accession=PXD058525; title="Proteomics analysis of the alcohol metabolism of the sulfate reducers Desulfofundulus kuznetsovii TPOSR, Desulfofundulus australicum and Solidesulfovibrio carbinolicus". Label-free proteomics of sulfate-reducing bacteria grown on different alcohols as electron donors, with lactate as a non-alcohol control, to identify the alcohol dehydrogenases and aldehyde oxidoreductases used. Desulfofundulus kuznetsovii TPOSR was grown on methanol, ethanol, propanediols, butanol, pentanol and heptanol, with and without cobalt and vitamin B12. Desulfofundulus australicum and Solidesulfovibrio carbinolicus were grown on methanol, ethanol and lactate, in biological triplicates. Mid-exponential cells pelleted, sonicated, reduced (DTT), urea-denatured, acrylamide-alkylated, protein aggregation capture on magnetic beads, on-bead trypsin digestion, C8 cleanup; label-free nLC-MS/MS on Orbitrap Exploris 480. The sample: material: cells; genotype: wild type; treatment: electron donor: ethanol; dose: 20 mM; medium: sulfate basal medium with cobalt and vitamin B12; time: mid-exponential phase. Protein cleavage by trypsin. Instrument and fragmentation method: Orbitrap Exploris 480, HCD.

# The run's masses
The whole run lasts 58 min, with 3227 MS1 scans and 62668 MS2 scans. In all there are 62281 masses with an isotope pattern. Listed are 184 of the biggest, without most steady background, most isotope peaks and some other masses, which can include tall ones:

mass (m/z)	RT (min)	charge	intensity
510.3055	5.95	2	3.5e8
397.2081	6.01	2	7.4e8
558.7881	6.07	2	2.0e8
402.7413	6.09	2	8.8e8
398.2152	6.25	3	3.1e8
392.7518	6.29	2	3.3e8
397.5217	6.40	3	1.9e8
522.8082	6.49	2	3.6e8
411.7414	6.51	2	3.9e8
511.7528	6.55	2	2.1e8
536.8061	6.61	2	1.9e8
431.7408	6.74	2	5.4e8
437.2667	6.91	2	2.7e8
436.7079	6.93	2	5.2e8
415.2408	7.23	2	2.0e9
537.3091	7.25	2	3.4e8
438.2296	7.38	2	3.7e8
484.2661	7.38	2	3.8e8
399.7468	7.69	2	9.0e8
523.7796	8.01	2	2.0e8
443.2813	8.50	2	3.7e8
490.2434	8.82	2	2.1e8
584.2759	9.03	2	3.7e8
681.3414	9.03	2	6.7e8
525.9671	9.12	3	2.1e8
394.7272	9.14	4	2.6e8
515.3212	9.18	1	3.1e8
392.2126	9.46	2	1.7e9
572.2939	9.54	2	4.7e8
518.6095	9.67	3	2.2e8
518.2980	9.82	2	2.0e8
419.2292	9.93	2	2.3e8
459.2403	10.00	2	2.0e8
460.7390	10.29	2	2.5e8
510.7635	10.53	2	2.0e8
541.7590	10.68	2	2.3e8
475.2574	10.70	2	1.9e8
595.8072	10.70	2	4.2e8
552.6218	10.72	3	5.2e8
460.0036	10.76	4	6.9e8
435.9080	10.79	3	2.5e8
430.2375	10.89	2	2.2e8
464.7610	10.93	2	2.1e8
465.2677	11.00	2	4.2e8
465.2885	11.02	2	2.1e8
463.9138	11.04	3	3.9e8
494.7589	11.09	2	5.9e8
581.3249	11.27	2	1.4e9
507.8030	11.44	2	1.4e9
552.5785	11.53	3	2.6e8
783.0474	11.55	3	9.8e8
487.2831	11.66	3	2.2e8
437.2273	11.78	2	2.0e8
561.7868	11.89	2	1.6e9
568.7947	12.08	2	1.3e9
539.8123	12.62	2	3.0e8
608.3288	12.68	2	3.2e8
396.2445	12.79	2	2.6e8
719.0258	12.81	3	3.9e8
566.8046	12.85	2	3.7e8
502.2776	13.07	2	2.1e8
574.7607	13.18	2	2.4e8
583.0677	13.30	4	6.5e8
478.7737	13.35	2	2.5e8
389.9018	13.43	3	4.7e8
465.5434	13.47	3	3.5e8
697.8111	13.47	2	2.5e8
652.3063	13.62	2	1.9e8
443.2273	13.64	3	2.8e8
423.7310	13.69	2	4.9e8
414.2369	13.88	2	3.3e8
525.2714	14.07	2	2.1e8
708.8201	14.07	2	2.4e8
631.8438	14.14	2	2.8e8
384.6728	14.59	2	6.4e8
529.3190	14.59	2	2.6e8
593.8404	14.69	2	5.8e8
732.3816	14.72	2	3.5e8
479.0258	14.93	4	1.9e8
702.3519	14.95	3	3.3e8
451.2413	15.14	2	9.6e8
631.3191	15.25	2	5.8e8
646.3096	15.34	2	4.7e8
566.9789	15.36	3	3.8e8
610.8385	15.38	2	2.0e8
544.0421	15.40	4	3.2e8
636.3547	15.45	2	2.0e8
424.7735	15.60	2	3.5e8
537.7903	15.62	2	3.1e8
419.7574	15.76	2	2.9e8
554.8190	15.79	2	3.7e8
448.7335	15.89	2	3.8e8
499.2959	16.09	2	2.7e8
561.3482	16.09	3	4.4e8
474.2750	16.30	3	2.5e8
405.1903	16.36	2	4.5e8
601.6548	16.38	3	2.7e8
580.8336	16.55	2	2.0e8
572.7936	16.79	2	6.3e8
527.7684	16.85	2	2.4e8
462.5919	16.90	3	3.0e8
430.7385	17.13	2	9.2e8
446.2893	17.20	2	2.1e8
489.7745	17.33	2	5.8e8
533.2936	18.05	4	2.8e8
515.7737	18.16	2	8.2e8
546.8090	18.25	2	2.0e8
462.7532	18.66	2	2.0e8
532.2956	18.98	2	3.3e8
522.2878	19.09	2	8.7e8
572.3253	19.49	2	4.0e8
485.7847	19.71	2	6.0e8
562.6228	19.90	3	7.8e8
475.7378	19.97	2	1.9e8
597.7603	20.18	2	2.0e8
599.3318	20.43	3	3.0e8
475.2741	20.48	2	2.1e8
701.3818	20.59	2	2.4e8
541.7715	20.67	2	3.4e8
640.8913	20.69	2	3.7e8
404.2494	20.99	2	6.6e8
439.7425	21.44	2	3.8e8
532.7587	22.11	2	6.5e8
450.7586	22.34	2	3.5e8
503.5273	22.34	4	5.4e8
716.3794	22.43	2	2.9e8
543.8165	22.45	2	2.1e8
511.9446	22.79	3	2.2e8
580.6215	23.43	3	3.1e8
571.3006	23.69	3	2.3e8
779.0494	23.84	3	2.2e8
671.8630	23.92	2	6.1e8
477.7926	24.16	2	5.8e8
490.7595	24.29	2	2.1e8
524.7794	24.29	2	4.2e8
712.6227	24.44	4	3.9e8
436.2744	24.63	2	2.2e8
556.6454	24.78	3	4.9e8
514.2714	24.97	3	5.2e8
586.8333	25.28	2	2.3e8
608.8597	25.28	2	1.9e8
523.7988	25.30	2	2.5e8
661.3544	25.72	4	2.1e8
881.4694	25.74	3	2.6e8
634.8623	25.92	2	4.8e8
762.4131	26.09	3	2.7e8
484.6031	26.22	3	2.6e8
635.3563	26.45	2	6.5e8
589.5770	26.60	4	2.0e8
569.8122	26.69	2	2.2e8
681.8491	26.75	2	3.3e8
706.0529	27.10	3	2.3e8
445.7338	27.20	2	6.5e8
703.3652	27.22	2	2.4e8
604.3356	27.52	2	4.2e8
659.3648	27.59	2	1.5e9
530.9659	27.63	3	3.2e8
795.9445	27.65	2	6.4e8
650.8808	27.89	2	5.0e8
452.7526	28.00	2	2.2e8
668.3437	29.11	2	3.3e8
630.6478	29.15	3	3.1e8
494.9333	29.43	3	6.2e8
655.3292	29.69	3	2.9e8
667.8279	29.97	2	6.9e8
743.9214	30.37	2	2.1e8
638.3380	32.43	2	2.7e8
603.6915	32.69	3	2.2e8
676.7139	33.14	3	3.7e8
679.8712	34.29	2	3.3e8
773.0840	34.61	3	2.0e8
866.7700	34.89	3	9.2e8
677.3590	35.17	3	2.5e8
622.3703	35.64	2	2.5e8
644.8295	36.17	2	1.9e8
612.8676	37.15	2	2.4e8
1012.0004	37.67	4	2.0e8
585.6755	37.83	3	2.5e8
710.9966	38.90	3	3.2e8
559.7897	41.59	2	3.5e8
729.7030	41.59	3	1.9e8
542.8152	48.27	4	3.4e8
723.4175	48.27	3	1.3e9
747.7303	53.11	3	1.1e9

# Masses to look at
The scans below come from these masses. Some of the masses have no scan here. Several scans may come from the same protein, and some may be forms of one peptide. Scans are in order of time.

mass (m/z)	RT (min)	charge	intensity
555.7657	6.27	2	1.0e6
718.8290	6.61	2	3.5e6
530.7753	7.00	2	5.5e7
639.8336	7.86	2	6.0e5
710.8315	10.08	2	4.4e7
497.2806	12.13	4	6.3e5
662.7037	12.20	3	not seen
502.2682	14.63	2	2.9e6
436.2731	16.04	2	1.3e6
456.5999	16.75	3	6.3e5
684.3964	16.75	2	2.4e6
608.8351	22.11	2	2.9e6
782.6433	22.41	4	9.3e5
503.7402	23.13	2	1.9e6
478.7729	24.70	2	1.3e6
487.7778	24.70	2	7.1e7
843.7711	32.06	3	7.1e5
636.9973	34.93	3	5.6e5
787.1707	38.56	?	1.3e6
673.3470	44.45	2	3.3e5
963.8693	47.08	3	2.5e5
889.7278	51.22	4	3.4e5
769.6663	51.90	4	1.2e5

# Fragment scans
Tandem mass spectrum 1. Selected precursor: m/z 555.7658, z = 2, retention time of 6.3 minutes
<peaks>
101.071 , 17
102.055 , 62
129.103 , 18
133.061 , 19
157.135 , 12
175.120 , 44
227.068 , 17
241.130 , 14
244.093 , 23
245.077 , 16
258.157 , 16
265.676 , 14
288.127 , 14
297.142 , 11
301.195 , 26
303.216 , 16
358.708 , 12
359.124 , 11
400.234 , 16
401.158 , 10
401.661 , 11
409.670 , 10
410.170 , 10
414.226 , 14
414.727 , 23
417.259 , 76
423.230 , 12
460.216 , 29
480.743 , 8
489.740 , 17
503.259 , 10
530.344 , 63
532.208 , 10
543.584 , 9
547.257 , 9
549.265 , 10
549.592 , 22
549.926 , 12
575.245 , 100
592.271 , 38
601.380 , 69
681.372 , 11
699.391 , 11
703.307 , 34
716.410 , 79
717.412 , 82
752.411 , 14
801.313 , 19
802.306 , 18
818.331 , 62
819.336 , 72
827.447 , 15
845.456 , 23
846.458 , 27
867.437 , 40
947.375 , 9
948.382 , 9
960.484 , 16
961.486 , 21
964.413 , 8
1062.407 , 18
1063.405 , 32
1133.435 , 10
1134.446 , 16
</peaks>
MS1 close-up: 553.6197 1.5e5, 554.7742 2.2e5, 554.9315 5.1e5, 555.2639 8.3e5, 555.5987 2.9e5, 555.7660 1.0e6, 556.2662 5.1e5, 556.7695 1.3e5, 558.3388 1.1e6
Peaks accounted for:
  681.372 y6
  752.411 y7 +A
  867.437 y8 +D
  244.093 b2 +DQ
  359.124 b3 +D
  964.413 b9
  129.103 y1-H2O
  489.740 y9-NH3++
  227.068 b2-NH3
  819.336 b7-NH3
  409.670 b7-H2O++
  410.170 b7-NH3++
  947.375 b9-NH3
  547.257 p-NH3++
  101.071 imm. Q
  948.382 b9-NH3 13C
Possible identities:
1) DQDASRYAGK	90%
Likely co-fragmented peptide: TRSDDQDEDAINKR [z=3] - y1 175.120, b2 258.157, y2 303.216, y3 417.259, b4 460.216, y4 530.344, b5 575.245, y5 601.380, b6 703.307, y6 716.410, b7 818.331, y7 845.456, y8 960.484, b9 1062.407, b10 1133.435

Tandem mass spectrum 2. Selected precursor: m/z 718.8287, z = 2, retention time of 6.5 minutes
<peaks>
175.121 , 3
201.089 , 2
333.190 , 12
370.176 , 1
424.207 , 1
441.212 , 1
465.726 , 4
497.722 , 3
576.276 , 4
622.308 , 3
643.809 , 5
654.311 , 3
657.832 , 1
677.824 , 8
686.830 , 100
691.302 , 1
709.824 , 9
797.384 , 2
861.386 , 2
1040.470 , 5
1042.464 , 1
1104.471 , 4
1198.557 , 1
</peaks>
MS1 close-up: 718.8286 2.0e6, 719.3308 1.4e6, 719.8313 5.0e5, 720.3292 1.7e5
Peaks accounted for:
  175.121 y1 +R
  333.190 y3 +AS
  576.276 y5 +QD
  691.302 y6 +D
  424.207 y7++ +R
  497.722 y8++ +M[Oxidation]
  654.311 y11++ +ALE
  201.089 b2 +EA
  861.386 b7
  1104.471 b9 +QD
  465.726 y8-CH4SO++
  622.308 y11-CH4SO++
  797.384 b7-CH4SO
  1040.470 b9-CH4SO
  686.830 p-CH4SO++
  709.824 p-H2O++
Possible identities:
1) EALEM[Oxidation]RDQDASR	99%

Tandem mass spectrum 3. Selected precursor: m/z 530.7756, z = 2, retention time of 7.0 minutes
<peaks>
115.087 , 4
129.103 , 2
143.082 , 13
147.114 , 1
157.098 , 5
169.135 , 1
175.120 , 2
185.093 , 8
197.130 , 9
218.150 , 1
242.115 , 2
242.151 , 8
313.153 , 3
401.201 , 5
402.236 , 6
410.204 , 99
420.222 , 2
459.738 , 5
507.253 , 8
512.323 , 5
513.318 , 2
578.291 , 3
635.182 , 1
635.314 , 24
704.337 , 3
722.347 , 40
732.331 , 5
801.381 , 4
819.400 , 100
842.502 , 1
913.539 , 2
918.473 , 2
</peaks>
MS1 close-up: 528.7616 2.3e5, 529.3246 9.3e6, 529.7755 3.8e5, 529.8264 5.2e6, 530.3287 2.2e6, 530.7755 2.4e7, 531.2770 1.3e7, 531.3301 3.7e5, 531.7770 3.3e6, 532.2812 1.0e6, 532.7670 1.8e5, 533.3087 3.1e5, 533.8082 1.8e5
Peaks accounted for:
  175.120 y1 +R
  420.222 y4 +TGS
  507.253 y5 +S
  578.291 y6 +A
  635.314 y7 +G
  722.347 y8 +S
  819.400 y9 +P
  410.204 y9++
  918.473 y10 +V
  459.738 y10++
  143.082 b2 +AA
  242.151 b3 +V
  704.337 y8-H2O
  401.201 y9-H2O++
  115.087 a2
  157.098 internal PS-CO
  169.135 internal VP-CO
  185.093 internal PS
  197.130 internal VP
  242.115 internal PSG
  313.153 internal PSGA
Possible identities:
1) AAVPSGASTGSR	99%

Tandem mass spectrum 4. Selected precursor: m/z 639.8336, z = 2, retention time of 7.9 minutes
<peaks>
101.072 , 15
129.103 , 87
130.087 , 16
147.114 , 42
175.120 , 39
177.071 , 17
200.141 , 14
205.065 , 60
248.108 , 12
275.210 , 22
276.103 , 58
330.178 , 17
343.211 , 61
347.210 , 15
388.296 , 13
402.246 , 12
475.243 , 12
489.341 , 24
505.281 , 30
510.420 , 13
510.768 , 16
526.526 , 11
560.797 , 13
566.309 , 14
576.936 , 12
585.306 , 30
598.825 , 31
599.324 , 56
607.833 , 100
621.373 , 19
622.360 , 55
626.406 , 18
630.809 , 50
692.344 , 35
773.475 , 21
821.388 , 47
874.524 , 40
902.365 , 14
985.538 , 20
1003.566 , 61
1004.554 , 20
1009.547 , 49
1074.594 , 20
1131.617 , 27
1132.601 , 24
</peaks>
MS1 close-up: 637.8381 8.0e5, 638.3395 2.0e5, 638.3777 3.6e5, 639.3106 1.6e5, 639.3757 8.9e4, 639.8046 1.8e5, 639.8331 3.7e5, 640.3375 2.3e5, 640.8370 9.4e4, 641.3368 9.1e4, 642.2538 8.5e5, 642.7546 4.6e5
Peaks accounted for:
  147.114 y1 +K
  275.210 y2 +K
  388.296 y3 +L
  489.341 y4 +T
  626.406 y5 +H
  773.475 y6 +F
  874.524 y7 +T
  1003.566 y8 +E
  1074.594 y9 +A
  1131.617 y10 +G
  566.309 y10++
  205.065 b2 +M[Oxidation]G
  276.103 b3 +A
  129.103 y1-H2O
  130.087 y1-NH3
  985.538 y8-H2O
  177.071 a2
  248.108 a3
  607.833 p-CH4SO++
Possible identities:
1) M[Oxidation]GAETFHTLKK	99%

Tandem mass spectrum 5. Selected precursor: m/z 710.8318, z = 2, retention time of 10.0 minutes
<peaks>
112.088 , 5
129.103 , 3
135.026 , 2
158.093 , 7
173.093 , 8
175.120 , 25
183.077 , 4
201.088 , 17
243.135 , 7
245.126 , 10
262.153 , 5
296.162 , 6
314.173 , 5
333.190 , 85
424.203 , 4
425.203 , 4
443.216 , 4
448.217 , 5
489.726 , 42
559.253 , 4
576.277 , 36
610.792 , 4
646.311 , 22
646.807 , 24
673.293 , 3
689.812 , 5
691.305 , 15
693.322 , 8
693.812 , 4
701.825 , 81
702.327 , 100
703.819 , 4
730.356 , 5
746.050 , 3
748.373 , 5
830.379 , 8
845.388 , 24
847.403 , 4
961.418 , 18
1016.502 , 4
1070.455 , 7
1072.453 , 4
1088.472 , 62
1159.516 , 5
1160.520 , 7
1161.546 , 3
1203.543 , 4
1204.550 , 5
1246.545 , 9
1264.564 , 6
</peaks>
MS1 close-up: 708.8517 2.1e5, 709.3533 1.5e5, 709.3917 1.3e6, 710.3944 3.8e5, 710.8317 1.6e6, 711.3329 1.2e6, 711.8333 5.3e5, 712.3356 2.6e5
Relative to scan 2, the neutral mass is about 15.99 Da lighter. Shared peaks include scan 2's b2, y1, y3, y5, y6 and y7++. Shifted by that mass, divided by the ion's charge: that scan's b7 to 845.388, b9 to 1088.472, y8++ to 489.726, y11++ to 646.311.
Peaks accounted for:
  175.120 y1 +R
  262.153 y2 +S
  333.190 y3 +A
  448.217 y4 +D
  576.277 y5 +Q
  691.305 y6 +D
  847.403 y7 +R
  424.203 y7++
  489.726 y8++ +M
  610.792 y10++ +LE
  646.311 y11++ +A
  201.088 b2 +EA
  314.173 b3 +L
  443.216 b4 +E
  730.356 b6 +MR
  845.388 b7 +D
  1088.472 b9 +QD
  1159.516 b10 +A
  1246.545 b11 +S
  158.093 y1-NH3
  245.126 y2-NH3
  559.253 y5-NH3
  673.293 y6-H2O
  830.379 y7-NH3
  961.418 y8-NH3
  1203.543 y10-NH3
  183.077 b2-H2O
  296.162 b3-H2O
  425.203 b4-H2O
  1070.455 b9-H2O
  173.093 a2
  701.825 p-H2O++
  243.135 internal LE
  112.088 imm. R-NH3
  646.807 y11++ 13C
  702.327 p-H2O++ 13C
  1160.520 b10 13C
  1204.550 y10-NH3 13C
Possible identities:
1) EALEMRDQDASR	99%

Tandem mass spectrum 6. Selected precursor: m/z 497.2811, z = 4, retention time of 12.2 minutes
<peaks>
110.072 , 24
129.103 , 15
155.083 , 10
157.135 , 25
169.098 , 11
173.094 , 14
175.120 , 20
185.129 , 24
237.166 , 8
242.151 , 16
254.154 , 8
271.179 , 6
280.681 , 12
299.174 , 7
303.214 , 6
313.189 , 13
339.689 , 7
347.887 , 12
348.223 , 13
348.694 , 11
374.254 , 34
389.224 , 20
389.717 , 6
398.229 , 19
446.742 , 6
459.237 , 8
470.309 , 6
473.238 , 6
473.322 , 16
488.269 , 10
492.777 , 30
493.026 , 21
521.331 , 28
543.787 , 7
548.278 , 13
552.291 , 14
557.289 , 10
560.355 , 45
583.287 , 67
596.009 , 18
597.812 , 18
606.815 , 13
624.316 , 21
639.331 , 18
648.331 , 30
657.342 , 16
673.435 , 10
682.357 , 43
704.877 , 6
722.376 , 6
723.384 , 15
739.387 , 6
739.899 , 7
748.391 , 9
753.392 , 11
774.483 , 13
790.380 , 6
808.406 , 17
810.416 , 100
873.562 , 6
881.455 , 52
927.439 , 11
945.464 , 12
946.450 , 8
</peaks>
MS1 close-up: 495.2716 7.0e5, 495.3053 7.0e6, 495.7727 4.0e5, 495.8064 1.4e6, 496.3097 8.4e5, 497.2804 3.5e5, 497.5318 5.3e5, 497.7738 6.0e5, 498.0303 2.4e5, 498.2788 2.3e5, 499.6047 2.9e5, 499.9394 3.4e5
Peaks accounted for:
  175.120 y1 +R
  303.214 y2 +K
  374.254 y3 +A
  473.322 y4 +V
  237.166 y4++
  560.355 y5 +S
  280.681 y5++
  673.435 y6 +L
  774.483 y7 +T
  873.562 y8 +V
  521.331 y10++ +PA
  347.887 y10+++
  596.009 y17+++
  808.406 b8
  945.464 b9 +H
  473.238 b9++
  557.289 b11++ +PA
  606.815 b12++ +V
  657.342 b13++ +T
  790.380 b8-H2O
  927.439 b9-H2O
  548.278 b11-H2O++
  597.812 b12-H2O++
  648.331 b13-H2O++
  704.877 b14-H2O++
  748.391 b15-H2O++
  173.094 a2
  492.777 p-H2O++++
  493.026 p-NH3++++
  155.083 internal PG
  169.098 internal AP
  110.072 imm. H
  348.223 y10+++ 13C
Possible identities:
1) EAPRPGEAHPAVTLSVAKR	99%

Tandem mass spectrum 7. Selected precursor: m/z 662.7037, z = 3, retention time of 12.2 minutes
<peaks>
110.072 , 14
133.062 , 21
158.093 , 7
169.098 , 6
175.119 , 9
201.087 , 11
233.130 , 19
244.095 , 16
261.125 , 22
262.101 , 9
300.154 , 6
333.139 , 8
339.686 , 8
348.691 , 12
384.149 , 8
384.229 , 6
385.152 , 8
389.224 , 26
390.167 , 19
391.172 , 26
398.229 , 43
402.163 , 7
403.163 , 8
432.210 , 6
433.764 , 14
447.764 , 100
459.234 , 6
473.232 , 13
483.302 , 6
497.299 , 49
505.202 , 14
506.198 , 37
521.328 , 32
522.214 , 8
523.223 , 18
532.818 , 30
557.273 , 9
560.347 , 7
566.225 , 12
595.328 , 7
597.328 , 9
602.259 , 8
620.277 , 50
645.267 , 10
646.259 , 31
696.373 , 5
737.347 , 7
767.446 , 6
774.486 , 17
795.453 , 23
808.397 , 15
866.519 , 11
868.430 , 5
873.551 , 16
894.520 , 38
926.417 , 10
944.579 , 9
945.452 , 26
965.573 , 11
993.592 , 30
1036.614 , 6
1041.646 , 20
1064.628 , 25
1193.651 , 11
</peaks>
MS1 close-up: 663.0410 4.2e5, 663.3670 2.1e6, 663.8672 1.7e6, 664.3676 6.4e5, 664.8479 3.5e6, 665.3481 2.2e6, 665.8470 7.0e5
Same neutral mass as scan 6, at another charge and at about the same time. Recurring here: scan 6's b8, b9, b9++, y1, y5, y7, y8 and y10++.
Peaks accounted for:
  175.119 y1 +R
  560.347 y5
  774.486 y7 +TL
  873.551 y8 +V
  944.579 y9 +A
  1041.646 y10 +P
  521.328 y10++
  201.087 b2 +EA
  737.347 b7
  808.397 b8 +A
  945.452 b9 +H
  473.232 b9++
  557.273 b11++ +PA
  158.093 y1-NH3
  110.072 imm. H
Possible identities:
1) EAPRPGEAHPAVTLSVAKR	99%
Likely co-fragmented peptide: RTSHITVVVAEN [z=2] - y1 133.062, y2 262.101, y3 333.139, y4 432.210, b5 595.328, b7 795.453, b8 894.520, b10 1064.628

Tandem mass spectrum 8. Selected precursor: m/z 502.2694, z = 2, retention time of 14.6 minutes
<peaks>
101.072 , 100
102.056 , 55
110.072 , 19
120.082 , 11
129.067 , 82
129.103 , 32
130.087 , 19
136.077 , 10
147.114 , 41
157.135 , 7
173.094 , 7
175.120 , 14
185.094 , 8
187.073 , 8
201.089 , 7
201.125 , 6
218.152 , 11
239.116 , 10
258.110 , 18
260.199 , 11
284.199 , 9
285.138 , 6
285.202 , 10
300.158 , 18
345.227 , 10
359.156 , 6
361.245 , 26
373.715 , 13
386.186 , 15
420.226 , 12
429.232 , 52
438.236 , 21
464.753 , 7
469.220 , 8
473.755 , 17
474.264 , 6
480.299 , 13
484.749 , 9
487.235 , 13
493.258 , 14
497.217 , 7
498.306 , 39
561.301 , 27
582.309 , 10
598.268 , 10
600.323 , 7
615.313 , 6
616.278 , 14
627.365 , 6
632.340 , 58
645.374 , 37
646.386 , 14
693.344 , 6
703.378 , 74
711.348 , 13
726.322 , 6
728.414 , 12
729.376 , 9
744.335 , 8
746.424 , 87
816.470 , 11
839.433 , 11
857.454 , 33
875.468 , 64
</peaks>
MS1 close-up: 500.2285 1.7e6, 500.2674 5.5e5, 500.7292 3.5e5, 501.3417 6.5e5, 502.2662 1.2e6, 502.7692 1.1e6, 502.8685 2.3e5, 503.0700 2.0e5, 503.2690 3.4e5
Peaks accounted for:
  147.114 y1 +K
  260.199 y2 +L
  361.245 y3 +T
  498.306 y4 +H
  645.374 y5 +F
  746.424 y6 +T
  373.715 y6++
  875.468 y7 +E
  438.236 y7++
  473.755 y8++ +A
  129.067 b2 +GA
  258.110 b3 +E
  359.156 b4 +T
  744.335 b7 +FHT
  129.103 y1-H2O
  130.087 y1-NH3
  480.299 y4-H2O
  627.365 y5-H2O
  728.414 y6-H2O
  857.454 y7-H2O
  429.232 y7-H2O++
  464.753 y8-H2O++
  726.322 b7-H2O
  101.072 a2
  493.258 p-H2O++
  173.094 internal AE-CO
  201.089 internal AE
  239.116 internal HT
  285.138 internal FH
  386.186 internal TFH
  487.235 internal TFHT
  102.056 imm. E
  110.072 imm. H
  120.082 imm. F
Possible identities:
1) GAETFHTLK	99%

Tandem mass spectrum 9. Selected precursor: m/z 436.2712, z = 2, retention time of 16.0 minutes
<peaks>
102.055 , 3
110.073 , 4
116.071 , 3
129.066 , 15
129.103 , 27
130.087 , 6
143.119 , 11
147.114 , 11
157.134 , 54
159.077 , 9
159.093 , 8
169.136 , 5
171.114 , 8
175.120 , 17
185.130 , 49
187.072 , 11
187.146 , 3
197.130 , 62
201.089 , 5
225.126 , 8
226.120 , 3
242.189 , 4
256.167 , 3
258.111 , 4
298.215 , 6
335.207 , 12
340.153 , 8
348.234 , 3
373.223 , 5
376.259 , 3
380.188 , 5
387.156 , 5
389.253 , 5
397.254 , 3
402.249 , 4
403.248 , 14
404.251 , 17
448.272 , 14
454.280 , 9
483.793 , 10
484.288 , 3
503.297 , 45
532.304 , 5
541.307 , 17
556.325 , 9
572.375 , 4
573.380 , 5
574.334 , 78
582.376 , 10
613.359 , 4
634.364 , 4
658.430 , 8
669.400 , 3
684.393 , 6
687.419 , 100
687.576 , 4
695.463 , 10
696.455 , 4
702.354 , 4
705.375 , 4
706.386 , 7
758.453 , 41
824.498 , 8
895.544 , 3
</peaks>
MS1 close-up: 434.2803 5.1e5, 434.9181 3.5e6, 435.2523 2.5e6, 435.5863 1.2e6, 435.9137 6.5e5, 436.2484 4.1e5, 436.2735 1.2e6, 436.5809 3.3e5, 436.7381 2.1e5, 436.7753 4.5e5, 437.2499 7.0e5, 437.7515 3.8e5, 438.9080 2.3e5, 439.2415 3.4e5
Peaks accounted for:
  175.120 y1 +R
  402.249 y3 +QV
  503.297 y4 +T
  574.334 y5 +A
  687.419 y6 +L
  758.453 y7 +A
  185.130 b2 +LA
  298.215 b3 +L
  556.325 y5-H2O
  335.207 y6-H2O++
  157.134 a2
  256.167 internal ALA
Possible identities:
1) LALATQVR	90%

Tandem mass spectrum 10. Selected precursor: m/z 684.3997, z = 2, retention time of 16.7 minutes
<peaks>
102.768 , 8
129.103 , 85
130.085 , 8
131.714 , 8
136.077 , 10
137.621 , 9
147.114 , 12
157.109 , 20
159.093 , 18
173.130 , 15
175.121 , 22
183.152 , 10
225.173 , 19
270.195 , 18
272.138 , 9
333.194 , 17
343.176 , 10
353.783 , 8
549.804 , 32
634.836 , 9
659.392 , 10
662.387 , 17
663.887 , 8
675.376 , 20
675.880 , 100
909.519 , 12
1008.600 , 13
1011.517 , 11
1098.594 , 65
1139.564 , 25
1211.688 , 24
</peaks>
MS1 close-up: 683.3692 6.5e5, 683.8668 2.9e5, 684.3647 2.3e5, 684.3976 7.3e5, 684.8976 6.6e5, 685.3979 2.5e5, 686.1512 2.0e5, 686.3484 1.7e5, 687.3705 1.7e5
Peaks accounted for:
  175.121 y1 +R
  659.392 y7
  1098.594 y12
  549.804 y12++
  1211.688 y13 +I
  270.195 b2 +RI
  909.519 b9
  1008.600 b10 +V
  157.109 y1-H2O
  272.138 y3-NH3
  343.176 y4-NH3
  675.880 p-NH3++
Possible identities:
1) RIPGVGETVVAGGR	90%

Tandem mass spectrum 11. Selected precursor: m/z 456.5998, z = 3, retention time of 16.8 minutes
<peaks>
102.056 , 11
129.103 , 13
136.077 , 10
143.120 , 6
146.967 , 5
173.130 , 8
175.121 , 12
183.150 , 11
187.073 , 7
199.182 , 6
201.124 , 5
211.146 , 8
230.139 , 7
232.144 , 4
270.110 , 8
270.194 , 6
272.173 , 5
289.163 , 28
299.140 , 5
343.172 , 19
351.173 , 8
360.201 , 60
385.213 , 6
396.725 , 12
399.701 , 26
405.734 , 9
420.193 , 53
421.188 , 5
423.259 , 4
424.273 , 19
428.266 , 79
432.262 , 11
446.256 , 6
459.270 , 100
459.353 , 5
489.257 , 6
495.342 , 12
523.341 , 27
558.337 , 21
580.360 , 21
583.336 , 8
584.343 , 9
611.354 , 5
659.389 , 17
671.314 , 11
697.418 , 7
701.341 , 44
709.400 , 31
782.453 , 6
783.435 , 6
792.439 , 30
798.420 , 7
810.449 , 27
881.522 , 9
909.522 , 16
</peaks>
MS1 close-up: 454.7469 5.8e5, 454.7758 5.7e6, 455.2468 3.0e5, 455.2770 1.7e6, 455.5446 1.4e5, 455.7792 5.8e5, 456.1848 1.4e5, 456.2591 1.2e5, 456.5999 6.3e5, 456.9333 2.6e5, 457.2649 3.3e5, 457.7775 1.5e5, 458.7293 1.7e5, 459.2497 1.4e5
The same neutral mass as scan 10, in a different charge state and at about the same time. Recurring here: scan 10's b2, b9, y1 and y7.
Peaks accounted for:
  175.121 y1 +R
  232.144 y2 +G
  289.163 y3 +G
  360.201 y4 +A
  459.270 y5 +V
  230.139 y5++
  558.337 y6 +V
  659.389 y7 +T
  270.194 b2 +RI
  424.273 b4 +PG
  523.341 b5 +V
  580.360 b6 +G
  709.400 b7 +E
  810.449 b8 +T
  405.734 b8++
  909.522 b9 +V
  343.172 y4-NH3
  792.439 b8-H2O
  396.725 b8-H2O++
  446.256 b9-H2O++
  495.342 a5
  782.453 a8
  881.522 a9
  173.130 internal TV-CO
  183.150 internal IP-CO
  187.073 internal GE
  201.124 internal TV
  211.146 internal IP
  102.056 imm. E
Possible identities:
1) RIPGVGETVVAGGR	99%

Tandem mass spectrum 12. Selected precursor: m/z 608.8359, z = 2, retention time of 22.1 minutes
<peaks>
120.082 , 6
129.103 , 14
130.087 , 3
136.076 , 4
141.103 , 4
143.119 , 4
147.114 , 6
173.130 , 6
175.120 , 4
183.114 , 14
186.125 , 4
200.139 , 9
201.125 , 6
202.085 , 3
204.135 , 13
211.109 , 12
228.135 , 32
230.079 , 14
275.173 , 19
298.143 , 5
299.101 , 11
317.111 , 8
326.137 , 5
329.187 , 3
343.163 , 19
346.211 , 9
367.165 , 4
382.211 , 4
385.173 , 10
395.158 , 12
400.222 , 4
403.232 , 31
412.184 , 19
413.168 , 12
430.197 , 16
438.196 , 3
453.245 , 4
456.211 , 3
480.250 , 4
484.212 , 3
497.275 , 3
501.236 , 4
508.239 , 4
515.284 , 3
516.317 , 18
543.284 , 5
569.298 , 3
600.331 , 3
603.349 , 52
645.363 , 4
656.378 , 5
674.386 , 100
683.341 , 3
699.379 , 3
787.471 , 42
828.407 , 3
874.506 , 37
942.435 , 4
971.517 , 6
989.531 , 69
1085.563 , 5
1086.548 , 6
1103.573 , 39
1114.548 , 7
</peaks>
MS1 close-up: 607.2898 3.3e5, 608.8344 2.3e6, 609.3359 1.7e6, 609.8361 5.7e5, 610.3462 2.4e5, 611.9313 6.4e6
Peaks accounted for:
  147.114 y1 +K
  204.135 y2 +G
  275.173 y3 +A
  346.211 y4 +A
  403.232 y5 +G
  516.317 y6 +L
  603.349 y7 +S
  674.386 y8 +A
  787.471 y9 +L
  874.506 y10 +S
  989.531 y11 +D
  1103.573 y12 +N
  228.135 b2 +IN
  343.163 b3 +D
  430.197 b4 +S
  543.284 b5 +L
  129.103 y1-H2O
  130.087 y1-NH3
  186.125 y2-H2O
  329.187 y4-NH3
  656.378 y8-H2O
  971.517 y11-H2O
  1085.563 y12-H2O
  1086.548 y12-NH3
  211.109 b2-NH3
  326.137 b3-NH3
  412.184 b4-H2O
  413.168 b4-NH3
  683.341 b7-H2O
  200.139 a2
  515.284 a5
  173.130 internal SL-CO
  183.114 internal SL-H2O
  201.125 internal SL
  202.085 internal ND-CO
  230.079 internal ND
  299.101 internal NDS-H2O
  317.111 internal NDS
Possible identities:
1) INDSLASLGAAGK	99%

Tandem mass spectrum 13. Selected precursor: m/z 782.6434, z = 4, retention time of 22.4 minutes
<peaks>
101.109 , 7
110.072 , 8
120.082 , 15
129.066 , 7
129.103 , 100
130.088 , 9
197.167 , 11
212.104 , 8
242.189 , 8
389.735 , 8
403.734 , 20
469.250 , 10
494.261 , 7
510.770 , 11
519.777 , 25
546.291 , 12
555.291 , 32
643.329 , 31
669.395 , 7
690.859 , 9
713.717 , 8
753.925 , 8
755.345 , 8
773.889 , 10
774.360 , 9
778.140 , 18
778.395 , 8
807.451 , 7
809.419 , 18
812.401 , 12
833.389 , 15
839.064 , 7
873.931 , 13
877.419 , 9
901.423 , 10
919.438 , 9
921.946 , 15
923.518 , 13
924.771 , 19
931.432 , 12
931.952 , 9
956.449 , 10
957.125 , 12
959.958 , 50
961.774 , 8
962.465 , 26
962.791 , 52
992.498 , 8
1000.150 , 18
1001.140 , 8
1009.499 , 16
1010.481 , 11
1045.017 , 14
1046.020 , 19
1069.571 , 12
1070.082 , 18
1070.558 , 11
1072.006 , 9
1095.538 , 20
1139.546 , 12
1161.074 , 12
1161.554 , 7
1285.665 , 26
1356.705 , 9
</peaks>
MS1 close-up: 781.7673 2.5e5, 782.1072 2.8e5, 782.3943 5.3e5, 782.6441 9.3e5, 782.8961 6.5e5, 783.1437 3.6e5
Peaks accounted for:
  494.261 y4
  833.389 y7 +SHD
  1285.665 y11
  643.329 y11++
  1356.705 y12 +A
  809.419 y15++ +GGF
  873.931 y16++ +E
  931.432 y17++ +D
  959.958 y18++ +G
  1009.499 y19++ +V
  1045.017 y20++ +A
  1095.538 y21++ +T
  1161.074 y22++ +M
  774.360 y22+++
  839.064 y24+++ +GH
  877.419 y25+++ +D
  924.771 y27+++ +AA
  962.465 y28+++ +L
  1000.150 y29+++ +I
  242.189 b2 +KI
  669.395 b7
  403.734 b8++ +H
  469.250 b9++ +M
  519.777 b10++ +T
  555.291 b11++ +A
  690.859 b14++ +VGD
  812.401 b17++ +EGG
  129.103 y1-H2O
  130.088 y1-NH3
  510.770 b10-H2O++
  546.291 b11-H2O++
  101.109 a1
  778.140 p-NH3++++
  212.104 internal PN
  110.072 imm. H
  120.082 imm. F
  778.395 p-NH3++++ 13C
  962.791 y28+++ 13C
Possible identities:
1) KILAADGHMTAVGDEGGFAPNLKSHDEAFK selected as M+1	99%

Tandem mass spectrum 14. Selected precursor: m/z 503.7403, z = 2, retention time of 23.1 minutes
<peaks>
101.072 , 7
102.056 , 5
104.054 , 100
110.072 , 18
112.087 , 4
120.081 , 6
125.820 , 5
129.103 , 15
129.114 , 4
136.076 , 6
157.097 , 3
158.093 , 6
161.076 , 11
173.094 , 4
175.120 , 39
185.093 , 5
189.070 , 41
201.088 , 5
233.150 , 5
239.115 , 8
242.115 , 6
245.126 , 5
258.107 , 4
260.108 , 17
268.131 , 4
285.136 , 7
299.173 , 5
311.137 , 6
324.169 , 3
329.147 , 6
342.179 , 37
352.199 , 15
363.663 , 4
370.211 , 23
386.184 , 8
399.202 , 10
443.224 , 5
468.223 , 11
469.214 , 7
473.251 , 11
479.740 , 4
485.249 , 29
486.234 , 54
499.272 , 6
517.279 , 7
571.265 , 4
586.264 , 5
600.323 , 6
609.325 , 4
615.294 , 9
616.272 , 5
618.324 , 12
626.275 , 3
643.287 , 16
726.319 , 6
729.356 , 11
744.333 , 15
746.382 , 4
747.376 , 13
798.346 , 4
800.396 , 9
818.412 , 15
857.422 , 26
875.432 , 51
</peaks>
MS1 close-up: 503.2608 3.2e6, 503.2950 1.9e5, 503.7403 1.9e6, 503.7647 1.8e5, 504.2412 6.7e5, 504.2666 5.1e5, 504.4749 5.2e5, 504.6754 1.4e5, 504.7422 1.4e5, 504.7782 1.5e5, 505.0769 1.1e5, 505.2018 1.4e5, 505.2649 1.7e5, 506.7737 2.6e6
Peaks accounted for:
  233.150 y2 +TL
  370.211 y3 +H
  517.279 y4 +F
  618.324 y5 +T
  747.376 y6 +E
  818.412 y7 +A
  875.432 y8 +G
  189.070 b2 +MG
  260.108 b3 +A
  352.199 y3-H2O
  499.272 y4-H2O
  600.323 y5-H2O
  729.356 y6-H2O
  800.396 y7-H2O
  857.422 y8-H2O
  161.076 a2
  173.094 internal AE-CO
  201.088 internal AE
  239.115 internal HT
  285.136 internal FH
  386.184 internal TFH
  102.056 imm. E
  104.054 imm. M
  110.072 imm. H
  120.081 imm. F
Possible identities:
1) MGAETFHTL	99%

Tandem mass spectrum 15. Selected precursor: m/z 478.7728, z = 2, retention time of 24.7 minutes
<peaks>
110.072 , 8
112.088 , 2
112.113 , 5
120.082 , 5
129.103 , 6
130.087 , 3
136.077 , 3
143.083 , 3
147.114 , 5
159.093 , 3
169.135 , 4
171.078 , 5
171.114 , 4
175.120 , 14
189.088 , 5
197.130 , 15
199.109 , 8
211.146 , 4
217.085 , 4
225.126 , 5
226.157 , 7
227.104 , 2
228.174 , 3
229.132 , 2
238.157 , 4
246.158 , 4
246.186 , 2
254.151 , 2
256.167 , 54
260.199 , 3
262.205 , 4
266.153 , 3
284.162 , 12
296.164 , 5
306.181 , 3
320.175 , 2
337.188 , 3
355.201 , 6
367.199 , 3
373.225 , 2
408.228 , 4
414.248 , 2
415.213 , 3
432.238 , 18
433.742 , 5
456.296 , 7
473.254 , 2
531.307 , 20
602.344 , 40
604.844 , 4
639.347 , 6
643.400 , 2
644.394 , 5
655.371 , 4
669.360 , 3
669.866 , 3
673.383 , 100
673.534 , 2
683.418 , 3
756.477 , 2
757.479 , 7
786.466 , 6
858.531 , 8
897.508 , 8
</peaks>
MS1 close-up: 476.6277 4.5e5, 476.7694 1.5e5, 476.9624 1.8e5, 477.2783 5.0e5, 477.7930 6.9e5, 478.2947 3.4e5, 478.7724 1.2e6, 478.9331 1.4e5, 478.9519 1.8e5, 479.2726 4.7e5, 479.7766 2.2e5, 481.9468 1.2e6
Peaks accounted for:
  175.120 y1 +R
  246.158 y2 +A
  432.238 y3 +W
  531.307 y4 +V
  602.344 y5 +A
  673.383 y6 +A
  786.466 y7 +I
  171.078 b2 +ST[Dehydrated]
  284.162 b3 +I
  355.201 b4 +A
  229.132 y2-NH3
  415.213 y3-NH3
  408.228 b5-H2O
  143.083 a2
  256.167 a3
  169.135 internal T[Dehydrated]I-CO
  171.114 internal AV
  197.130 internal T[Dehydrated]I
  112.088 imm. R-NH3
  159.093 imm. W
Possible identities:
1) ST[Dehydrated]IAAVWAR	55%
2) S[Dehydrated]TIAAVWAR	35%

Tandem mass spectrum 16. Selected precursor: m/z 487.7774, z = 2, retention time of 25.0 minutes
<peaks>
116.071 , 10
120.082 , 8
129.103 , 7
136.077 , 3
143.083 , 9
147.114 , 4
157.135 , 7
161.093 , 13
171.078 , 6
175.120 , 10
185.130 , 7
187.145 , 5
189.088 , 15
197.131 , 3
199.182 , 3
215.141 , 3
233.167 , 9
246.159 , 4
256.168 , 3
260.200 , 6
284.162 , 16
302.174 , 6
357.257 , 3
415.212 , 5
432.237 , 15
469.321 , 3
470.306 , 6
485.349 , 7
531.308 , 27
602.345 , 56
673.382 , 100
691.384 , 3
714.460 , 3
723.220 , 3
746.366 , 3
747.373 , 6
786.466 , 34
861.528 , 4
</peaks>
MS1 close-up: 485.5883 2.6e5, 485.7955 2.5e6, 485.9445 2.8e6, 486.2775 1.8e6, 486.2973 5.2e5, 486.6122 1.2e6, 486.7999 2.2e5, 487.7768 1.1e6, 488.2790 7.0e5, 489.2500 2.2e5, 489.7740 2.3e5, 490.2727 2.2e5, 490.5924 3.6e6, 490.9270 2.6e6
Peaks accounted for:
  175.120 y1 +R
  246.159 y2 +A
  432.237 y3 +W
  531.308 y4 +V
  602.345 y5 +A
  673.382 y6 +A
  786.466 y7 +I
  189.088 b2 +ST
  302.174 b3 +I
  415.212 y3-NH3
  171.078 b2-H2O
  284.162 b3-H2O
  161.093 a2
  143.083 internal AA
  157.135 internal IA-CO
  185.130 internal IA
  187.145 internal TI-CO
  197.131 internal TI-H2O
  215.141 internal TI
  256.168 internal IAA
Possible identities:
1) STIAAVWAR	99%

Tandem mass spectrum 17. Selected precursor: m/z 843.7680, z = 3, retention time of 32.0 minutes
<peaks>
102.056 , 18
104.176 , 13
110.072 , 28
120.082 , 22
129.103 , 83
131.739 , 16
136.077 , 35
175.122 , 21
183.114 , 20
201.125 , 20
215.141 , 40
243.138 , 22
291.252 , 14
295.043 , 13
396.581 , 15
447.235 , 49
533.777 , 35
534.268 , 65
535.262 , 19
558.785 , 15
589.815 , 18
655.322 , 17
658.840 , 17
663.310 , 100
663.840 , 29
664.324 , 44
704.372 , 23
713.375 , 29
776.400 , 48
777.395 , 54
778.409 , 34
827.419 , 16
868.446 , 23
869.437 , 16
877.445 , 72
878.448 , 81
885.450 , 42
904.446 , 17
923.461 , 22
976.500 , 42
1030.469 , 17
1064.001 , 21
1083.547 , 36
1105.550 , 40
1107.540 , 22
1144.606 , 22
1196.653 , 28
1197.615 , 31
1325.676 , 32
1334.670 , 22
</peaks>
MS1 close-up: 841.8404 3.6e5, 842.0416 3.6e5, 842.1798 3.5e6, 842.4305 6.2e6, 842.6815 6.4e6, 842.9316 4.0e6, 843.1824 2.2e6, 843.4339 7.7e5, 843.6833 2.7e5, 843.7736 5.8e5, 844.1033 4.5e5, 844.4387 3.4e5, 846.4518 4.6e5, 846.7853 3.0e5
Peaks accounted for:
  175.122 y1 +R
  447.235 y5
  534.268 y6 +S
  663.310 y7 +E
  776.400 y8 +L
  877.445 y9 +T
  976.500 y10 +V
  1105.550 y11 +E
  243.138 b2 +EI
  885.450 b8
  1083.547 b10 +PT
  1196.653 b11 +I
  1325.676 b12 +E
  777.395 b14++ +VE
  589.815 b11-H2O++
  704.372 b13-NH3++
  868.446 b16-H2O++
  102.056 a1
  215.141 a2
  183.114 internal VT-H2O
  201.125 internal VT
Possible identities:
1) EILDSRGNPTIEVEVTLESGASGR	99%

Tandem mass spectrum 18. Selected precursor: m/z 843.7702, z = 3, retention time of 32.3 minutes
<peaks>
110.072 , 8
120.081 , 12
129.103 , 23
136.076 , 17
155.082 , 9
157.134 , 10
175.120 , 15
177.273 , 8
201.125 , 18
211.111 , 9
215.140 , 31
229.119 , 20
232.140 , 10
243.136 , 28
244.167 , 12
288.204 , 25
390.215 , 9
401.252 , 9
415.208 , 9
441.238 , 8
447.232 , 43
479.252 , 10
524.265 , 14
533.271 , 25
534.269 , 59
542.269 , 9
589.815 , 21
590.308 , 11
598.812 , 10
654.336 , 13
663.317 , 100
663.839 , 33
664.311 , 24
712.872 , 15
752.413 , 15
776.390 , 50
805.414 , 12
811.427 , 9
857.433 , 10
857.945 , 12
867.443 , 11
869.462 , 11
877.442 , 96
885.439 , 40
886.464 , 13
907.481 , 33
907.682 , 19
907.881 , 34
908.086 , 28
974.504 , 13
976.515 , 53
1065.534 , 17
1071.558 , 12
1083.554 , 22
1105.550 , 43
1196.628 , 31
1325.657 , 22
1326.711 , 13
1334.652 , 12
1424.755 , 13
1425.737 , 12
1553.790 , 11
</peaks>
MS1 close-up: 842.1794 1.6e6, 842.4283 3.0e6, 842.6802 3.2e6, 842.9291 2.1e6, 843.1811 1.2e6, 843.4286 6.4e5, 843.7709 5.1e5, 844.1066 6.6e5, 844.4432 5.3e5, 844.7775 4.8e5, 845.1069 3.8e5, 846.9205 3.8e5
The same precursor as scan 17 and at about the same time. Recurring here: that scan's y1, y5, y6, y7, y8, y9, y10 and y11.
Peaks accounted for:
  175.120 y1 +R
  232.140 y2 +G
  390.215 y4 +AS
  447.232 y5 +G
  534.269 y6 +S
  663.317 y7 +E
  776.390 y8 +L
  877.442 y9 +T
  976.515 y10 +V
  1105.550 y11 +E
  243.136 b2 +EI
  885.439 b8
  1083.554 b10 +PT
  542.269 b10++
  1196.628 b11 +I
  598.812 b11++
  1325.657 b12 +E
  1424.755 b13 +V
  712.872 b13++
  1553.790 b14 +E
  867.443 b8-H2O
  1065.534 b10-H2O
  533.271 b10-H2O++
  589.815 b11-H2O++
  590.308 b11-NH3++
  654.336 b12-H2O++
  215.140 a2
  201.125 internal VT
  229.119 internal LD
  415.208 internal SRGN
  441.238 internal PTIE
Possible identities:
1) EILDSRGNPTIEVEVTLESGASGR	99%

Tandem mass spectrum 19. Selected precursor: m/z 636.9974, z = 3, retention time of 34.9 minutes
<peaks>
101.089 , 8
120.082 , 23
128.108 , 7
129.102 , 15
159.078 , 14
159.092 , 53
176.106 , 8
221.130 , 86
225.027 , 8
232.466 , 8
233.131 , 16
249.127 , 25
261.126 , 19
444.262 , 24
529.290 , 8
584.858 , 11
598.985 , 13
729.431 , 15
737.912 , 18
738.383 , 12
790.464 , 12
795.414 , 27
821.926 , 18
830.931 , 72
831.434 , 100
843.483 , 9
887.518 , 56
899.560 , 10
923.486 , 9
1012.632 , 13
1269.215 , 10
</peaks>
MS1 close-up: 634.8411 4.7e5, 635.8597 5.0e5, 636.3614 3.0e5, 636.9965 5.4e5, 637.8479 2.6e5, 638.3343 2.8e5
Peaks accounted for:
  795.414 y14++
  830.931 y15++ +A
  249.127 b2 +TF
  129.102 y1-H2O
  821.926 y15-H2O++
  221.130 a2
  120.082 imm. F
  831.434 y15++ 13C
Possible identities:
1) TFADALRMGAETFHTLK	60%
2) another sequence or form	40%

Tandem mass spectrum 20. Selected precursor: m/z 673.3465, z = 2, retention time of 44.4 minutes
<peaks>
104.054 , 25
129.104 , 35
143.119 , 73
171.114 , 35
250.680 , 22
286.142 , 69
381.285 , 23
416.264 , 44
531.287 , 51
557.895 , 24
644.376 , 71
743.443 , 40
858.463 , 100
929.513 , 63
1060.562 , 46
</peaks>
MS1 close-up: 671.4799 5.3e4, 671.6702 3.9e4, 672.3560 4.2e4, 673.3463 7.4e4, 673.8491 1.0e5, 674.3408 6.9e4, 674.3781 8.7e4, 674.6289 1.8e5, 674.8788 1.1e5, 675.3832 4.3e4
Peaks accounted for:
  416.264 y4
  531.287 y5 +D
  644.376 y6 +L
  743.443 y7 +V
  858.463 y8 +D
  929.513 y9 +A
  1060.562 y10 +M
  171.114 b2 +GL
  286.142 b3 +D
  143.119 a2
  104.054 imm. M
Possible identities:
1) GLDMADVLDALGR	99%

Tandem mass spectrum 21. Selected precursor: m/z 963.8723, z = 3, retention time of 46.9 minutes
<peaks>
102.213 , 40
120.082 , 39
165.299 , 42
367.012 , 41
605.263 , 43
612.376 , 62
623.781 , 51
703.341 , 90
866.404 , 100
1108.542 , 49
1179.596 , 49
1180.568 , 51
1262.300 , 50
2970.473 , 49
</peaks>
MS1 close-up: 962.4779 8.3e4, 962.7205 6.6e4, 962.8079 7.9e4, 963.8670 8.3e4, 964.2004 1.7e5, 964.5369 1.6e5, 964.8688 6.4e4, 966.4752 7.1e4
Peaks accounted for:
  703.341 y7
  866.404 y8 +Y
  1108.542 y10 +EL
  612.376 b6
Possible identities:
1) IKVAEAPPGPPVLQTLVAELYGPTDASR	60%
2) another sequence or form	40%

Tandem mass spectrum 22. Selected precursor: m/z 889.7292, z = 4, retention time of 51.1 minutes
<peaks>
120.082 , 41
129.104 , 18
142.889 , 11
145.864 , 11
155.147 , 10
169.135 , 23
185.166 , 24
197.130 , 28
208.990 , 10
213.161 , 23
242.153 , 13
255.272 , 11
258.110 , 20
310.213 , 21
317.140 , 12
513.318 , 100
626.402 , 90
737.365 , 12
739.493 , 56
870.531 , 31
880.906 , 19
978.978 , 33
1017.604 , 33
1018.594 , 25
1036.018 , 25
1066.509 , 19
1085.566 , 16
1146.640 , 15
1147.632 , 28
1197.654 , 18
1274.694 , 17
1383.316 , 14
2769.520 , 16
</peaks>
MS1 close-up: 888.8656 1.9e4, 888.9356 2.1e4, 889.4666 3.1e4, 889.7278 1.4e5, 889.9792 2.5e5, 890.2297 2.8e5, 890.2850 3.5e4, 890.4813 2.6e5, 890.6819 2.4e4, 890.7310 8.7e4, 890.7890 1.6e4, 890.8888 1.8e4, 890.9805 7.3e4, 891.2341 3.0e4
Peaks accounted for:
  513.318 y5
  626.402 y6 +I
  739.493 y7 +I
  870.531 y8 +M
  1017.604 y9 +F
  1146.640 y10 +E
  1274.694 y11 +Q
  213.161 b2 +VL
  310.213 b3 +P
  185.166 a2
  169.135 internal PV-CO
  197.130 internal PV
  242.153 internal IQ
  258.110 internal QE
  120.082 imm. F
Possible identities:
1) VLPVPMMNIINGGAHAPNNLDIQEFMIIPLGAR	90%

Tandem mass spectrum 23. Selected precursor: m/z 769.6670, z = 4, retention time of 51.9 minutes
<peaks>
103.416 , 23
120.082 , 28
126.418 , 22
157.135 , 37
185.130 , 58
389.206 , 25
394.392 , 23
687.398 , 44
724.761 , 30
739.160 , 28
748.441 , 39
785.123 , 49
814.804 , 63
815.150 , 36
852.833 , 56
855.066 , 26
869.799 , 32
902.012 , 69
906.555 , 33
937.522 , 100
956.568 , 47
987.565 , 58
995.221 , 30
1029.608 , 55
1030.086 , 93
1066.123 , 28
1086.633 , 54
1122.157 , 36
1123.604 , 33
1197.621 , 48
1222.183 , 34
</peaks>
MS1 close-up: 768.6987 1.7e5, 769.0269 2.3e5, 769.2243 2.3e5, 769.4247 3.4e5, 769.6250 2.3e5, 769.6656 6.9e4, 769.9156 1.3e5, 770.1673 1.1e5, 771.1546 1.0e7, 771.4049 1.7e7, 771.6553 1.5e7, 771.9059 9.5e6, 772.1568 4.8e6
Peaks accounted for:
  902.012 y17++
  937.522 y18++ +A
  1123.604 y22++
  185.130 b2 +AL
  157.135 a2
  120.082 imm. F
Possible identities:
1) ALADVAAAFDGTVAGLLHDAAAREDAPIVVR	60%
2) another sequence or form	40%

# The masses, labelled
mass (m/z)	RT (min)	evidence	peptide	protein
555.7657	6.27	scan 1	DQDASRYAGK	eno
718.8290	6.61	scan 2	EALEM[Oxidation]RDQDASR	eno
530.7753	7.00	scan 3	AAVPSGASTGSR	eno
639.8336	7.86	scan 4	M[Oxidation]GAETFHTLKK	eno
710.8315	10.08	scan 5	EALEMRDQDASR	eno
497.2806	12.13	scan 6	EAPRPGEAHPAVTLSVAKR	Multidrug transporter AcrB (A0A4P6HHP1)
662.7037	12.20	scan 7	EAPRPGEAHPAVTLSVAKR	Multidrug transporter AcrB (A0A4P6HHP1)
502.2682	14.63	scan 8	GAETFHTLK	eno
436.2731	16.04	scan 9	LALATQVR	Multidrug transporter AcrB (A0A4P6HHP1)
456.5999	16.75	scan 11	RIPGVGETVVAGGR	Multidrug transporter AcrB (A0A4P6HHP1)
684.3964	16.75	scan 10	RIPGVGETVVAGGR	Multidrug transporter AcrB (A0A4P6HHP1)
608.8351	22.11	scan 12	INDSLASLGAAGK	Multidrug transporter AcrB (A0A4P6HHP1)
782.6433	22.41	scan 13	KILAADGHMTAVGDEGGFAPNLKSHDEAFK selected as M+1	eno
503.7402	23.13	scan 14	MGAETFHTL	eno
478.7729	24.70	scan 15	ST[Dehydrated]IAAVWAR (site uncertain)	eno
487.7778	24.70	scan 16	STIAAVWAR	eno
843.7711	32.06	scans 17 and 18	EILDSRGNPTIEVEVTLESGASGR	eno
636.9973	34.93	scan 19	TFADALRMGAETFHTLK (uncertain)	eno, if the peptide is right
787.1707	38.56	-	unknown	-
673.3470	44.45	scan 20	GLDMADVLDALGR	Multidrug transporter AcrB (A0A4P6HHP1)
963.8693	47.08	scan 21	IKVAEAPPGPPVLQTLVAELYGPTDASR (uncertain)	Multidrug transporter AcrB (A0A4P6HHP1), if the peptide is right
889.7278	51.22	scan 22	VLPVPMMNIINGGAHAPNNLDIQEFMIIPLGAR	eno
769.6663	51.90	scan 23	ALADVAAAFDGTVAGLLHDAAAREDAPIVVR (uncertain)	Multidrug transporter AcrB (A0A4P6HHP1), if the peptide is right

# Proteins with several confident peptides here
- Scans 1, 2, 3, 4, 5, 8, 13, 14, 15, 16, 17, 18 and 22: 10 peptides of Enolase (eno, A0A4P6HMR9, Solidesulfovibrio carbinolicus). These scans cover residues 2-62, 141-173 and 181-220 of its 436 residues. Scan 19 may belong here too.
- Scans 6, 7, 9, 10, 11, 12 and 20: 5 peptides of Multidrug transporter AcrB (C3Y92_00850, A0A4P6HHP1, Solidesulfovibrio carbinolicus). These scans cover residues 179-192, 209-221, 299-317, 721-728 and 871-883 of its 1086 residues. Scans 21 and 23 may belong here too.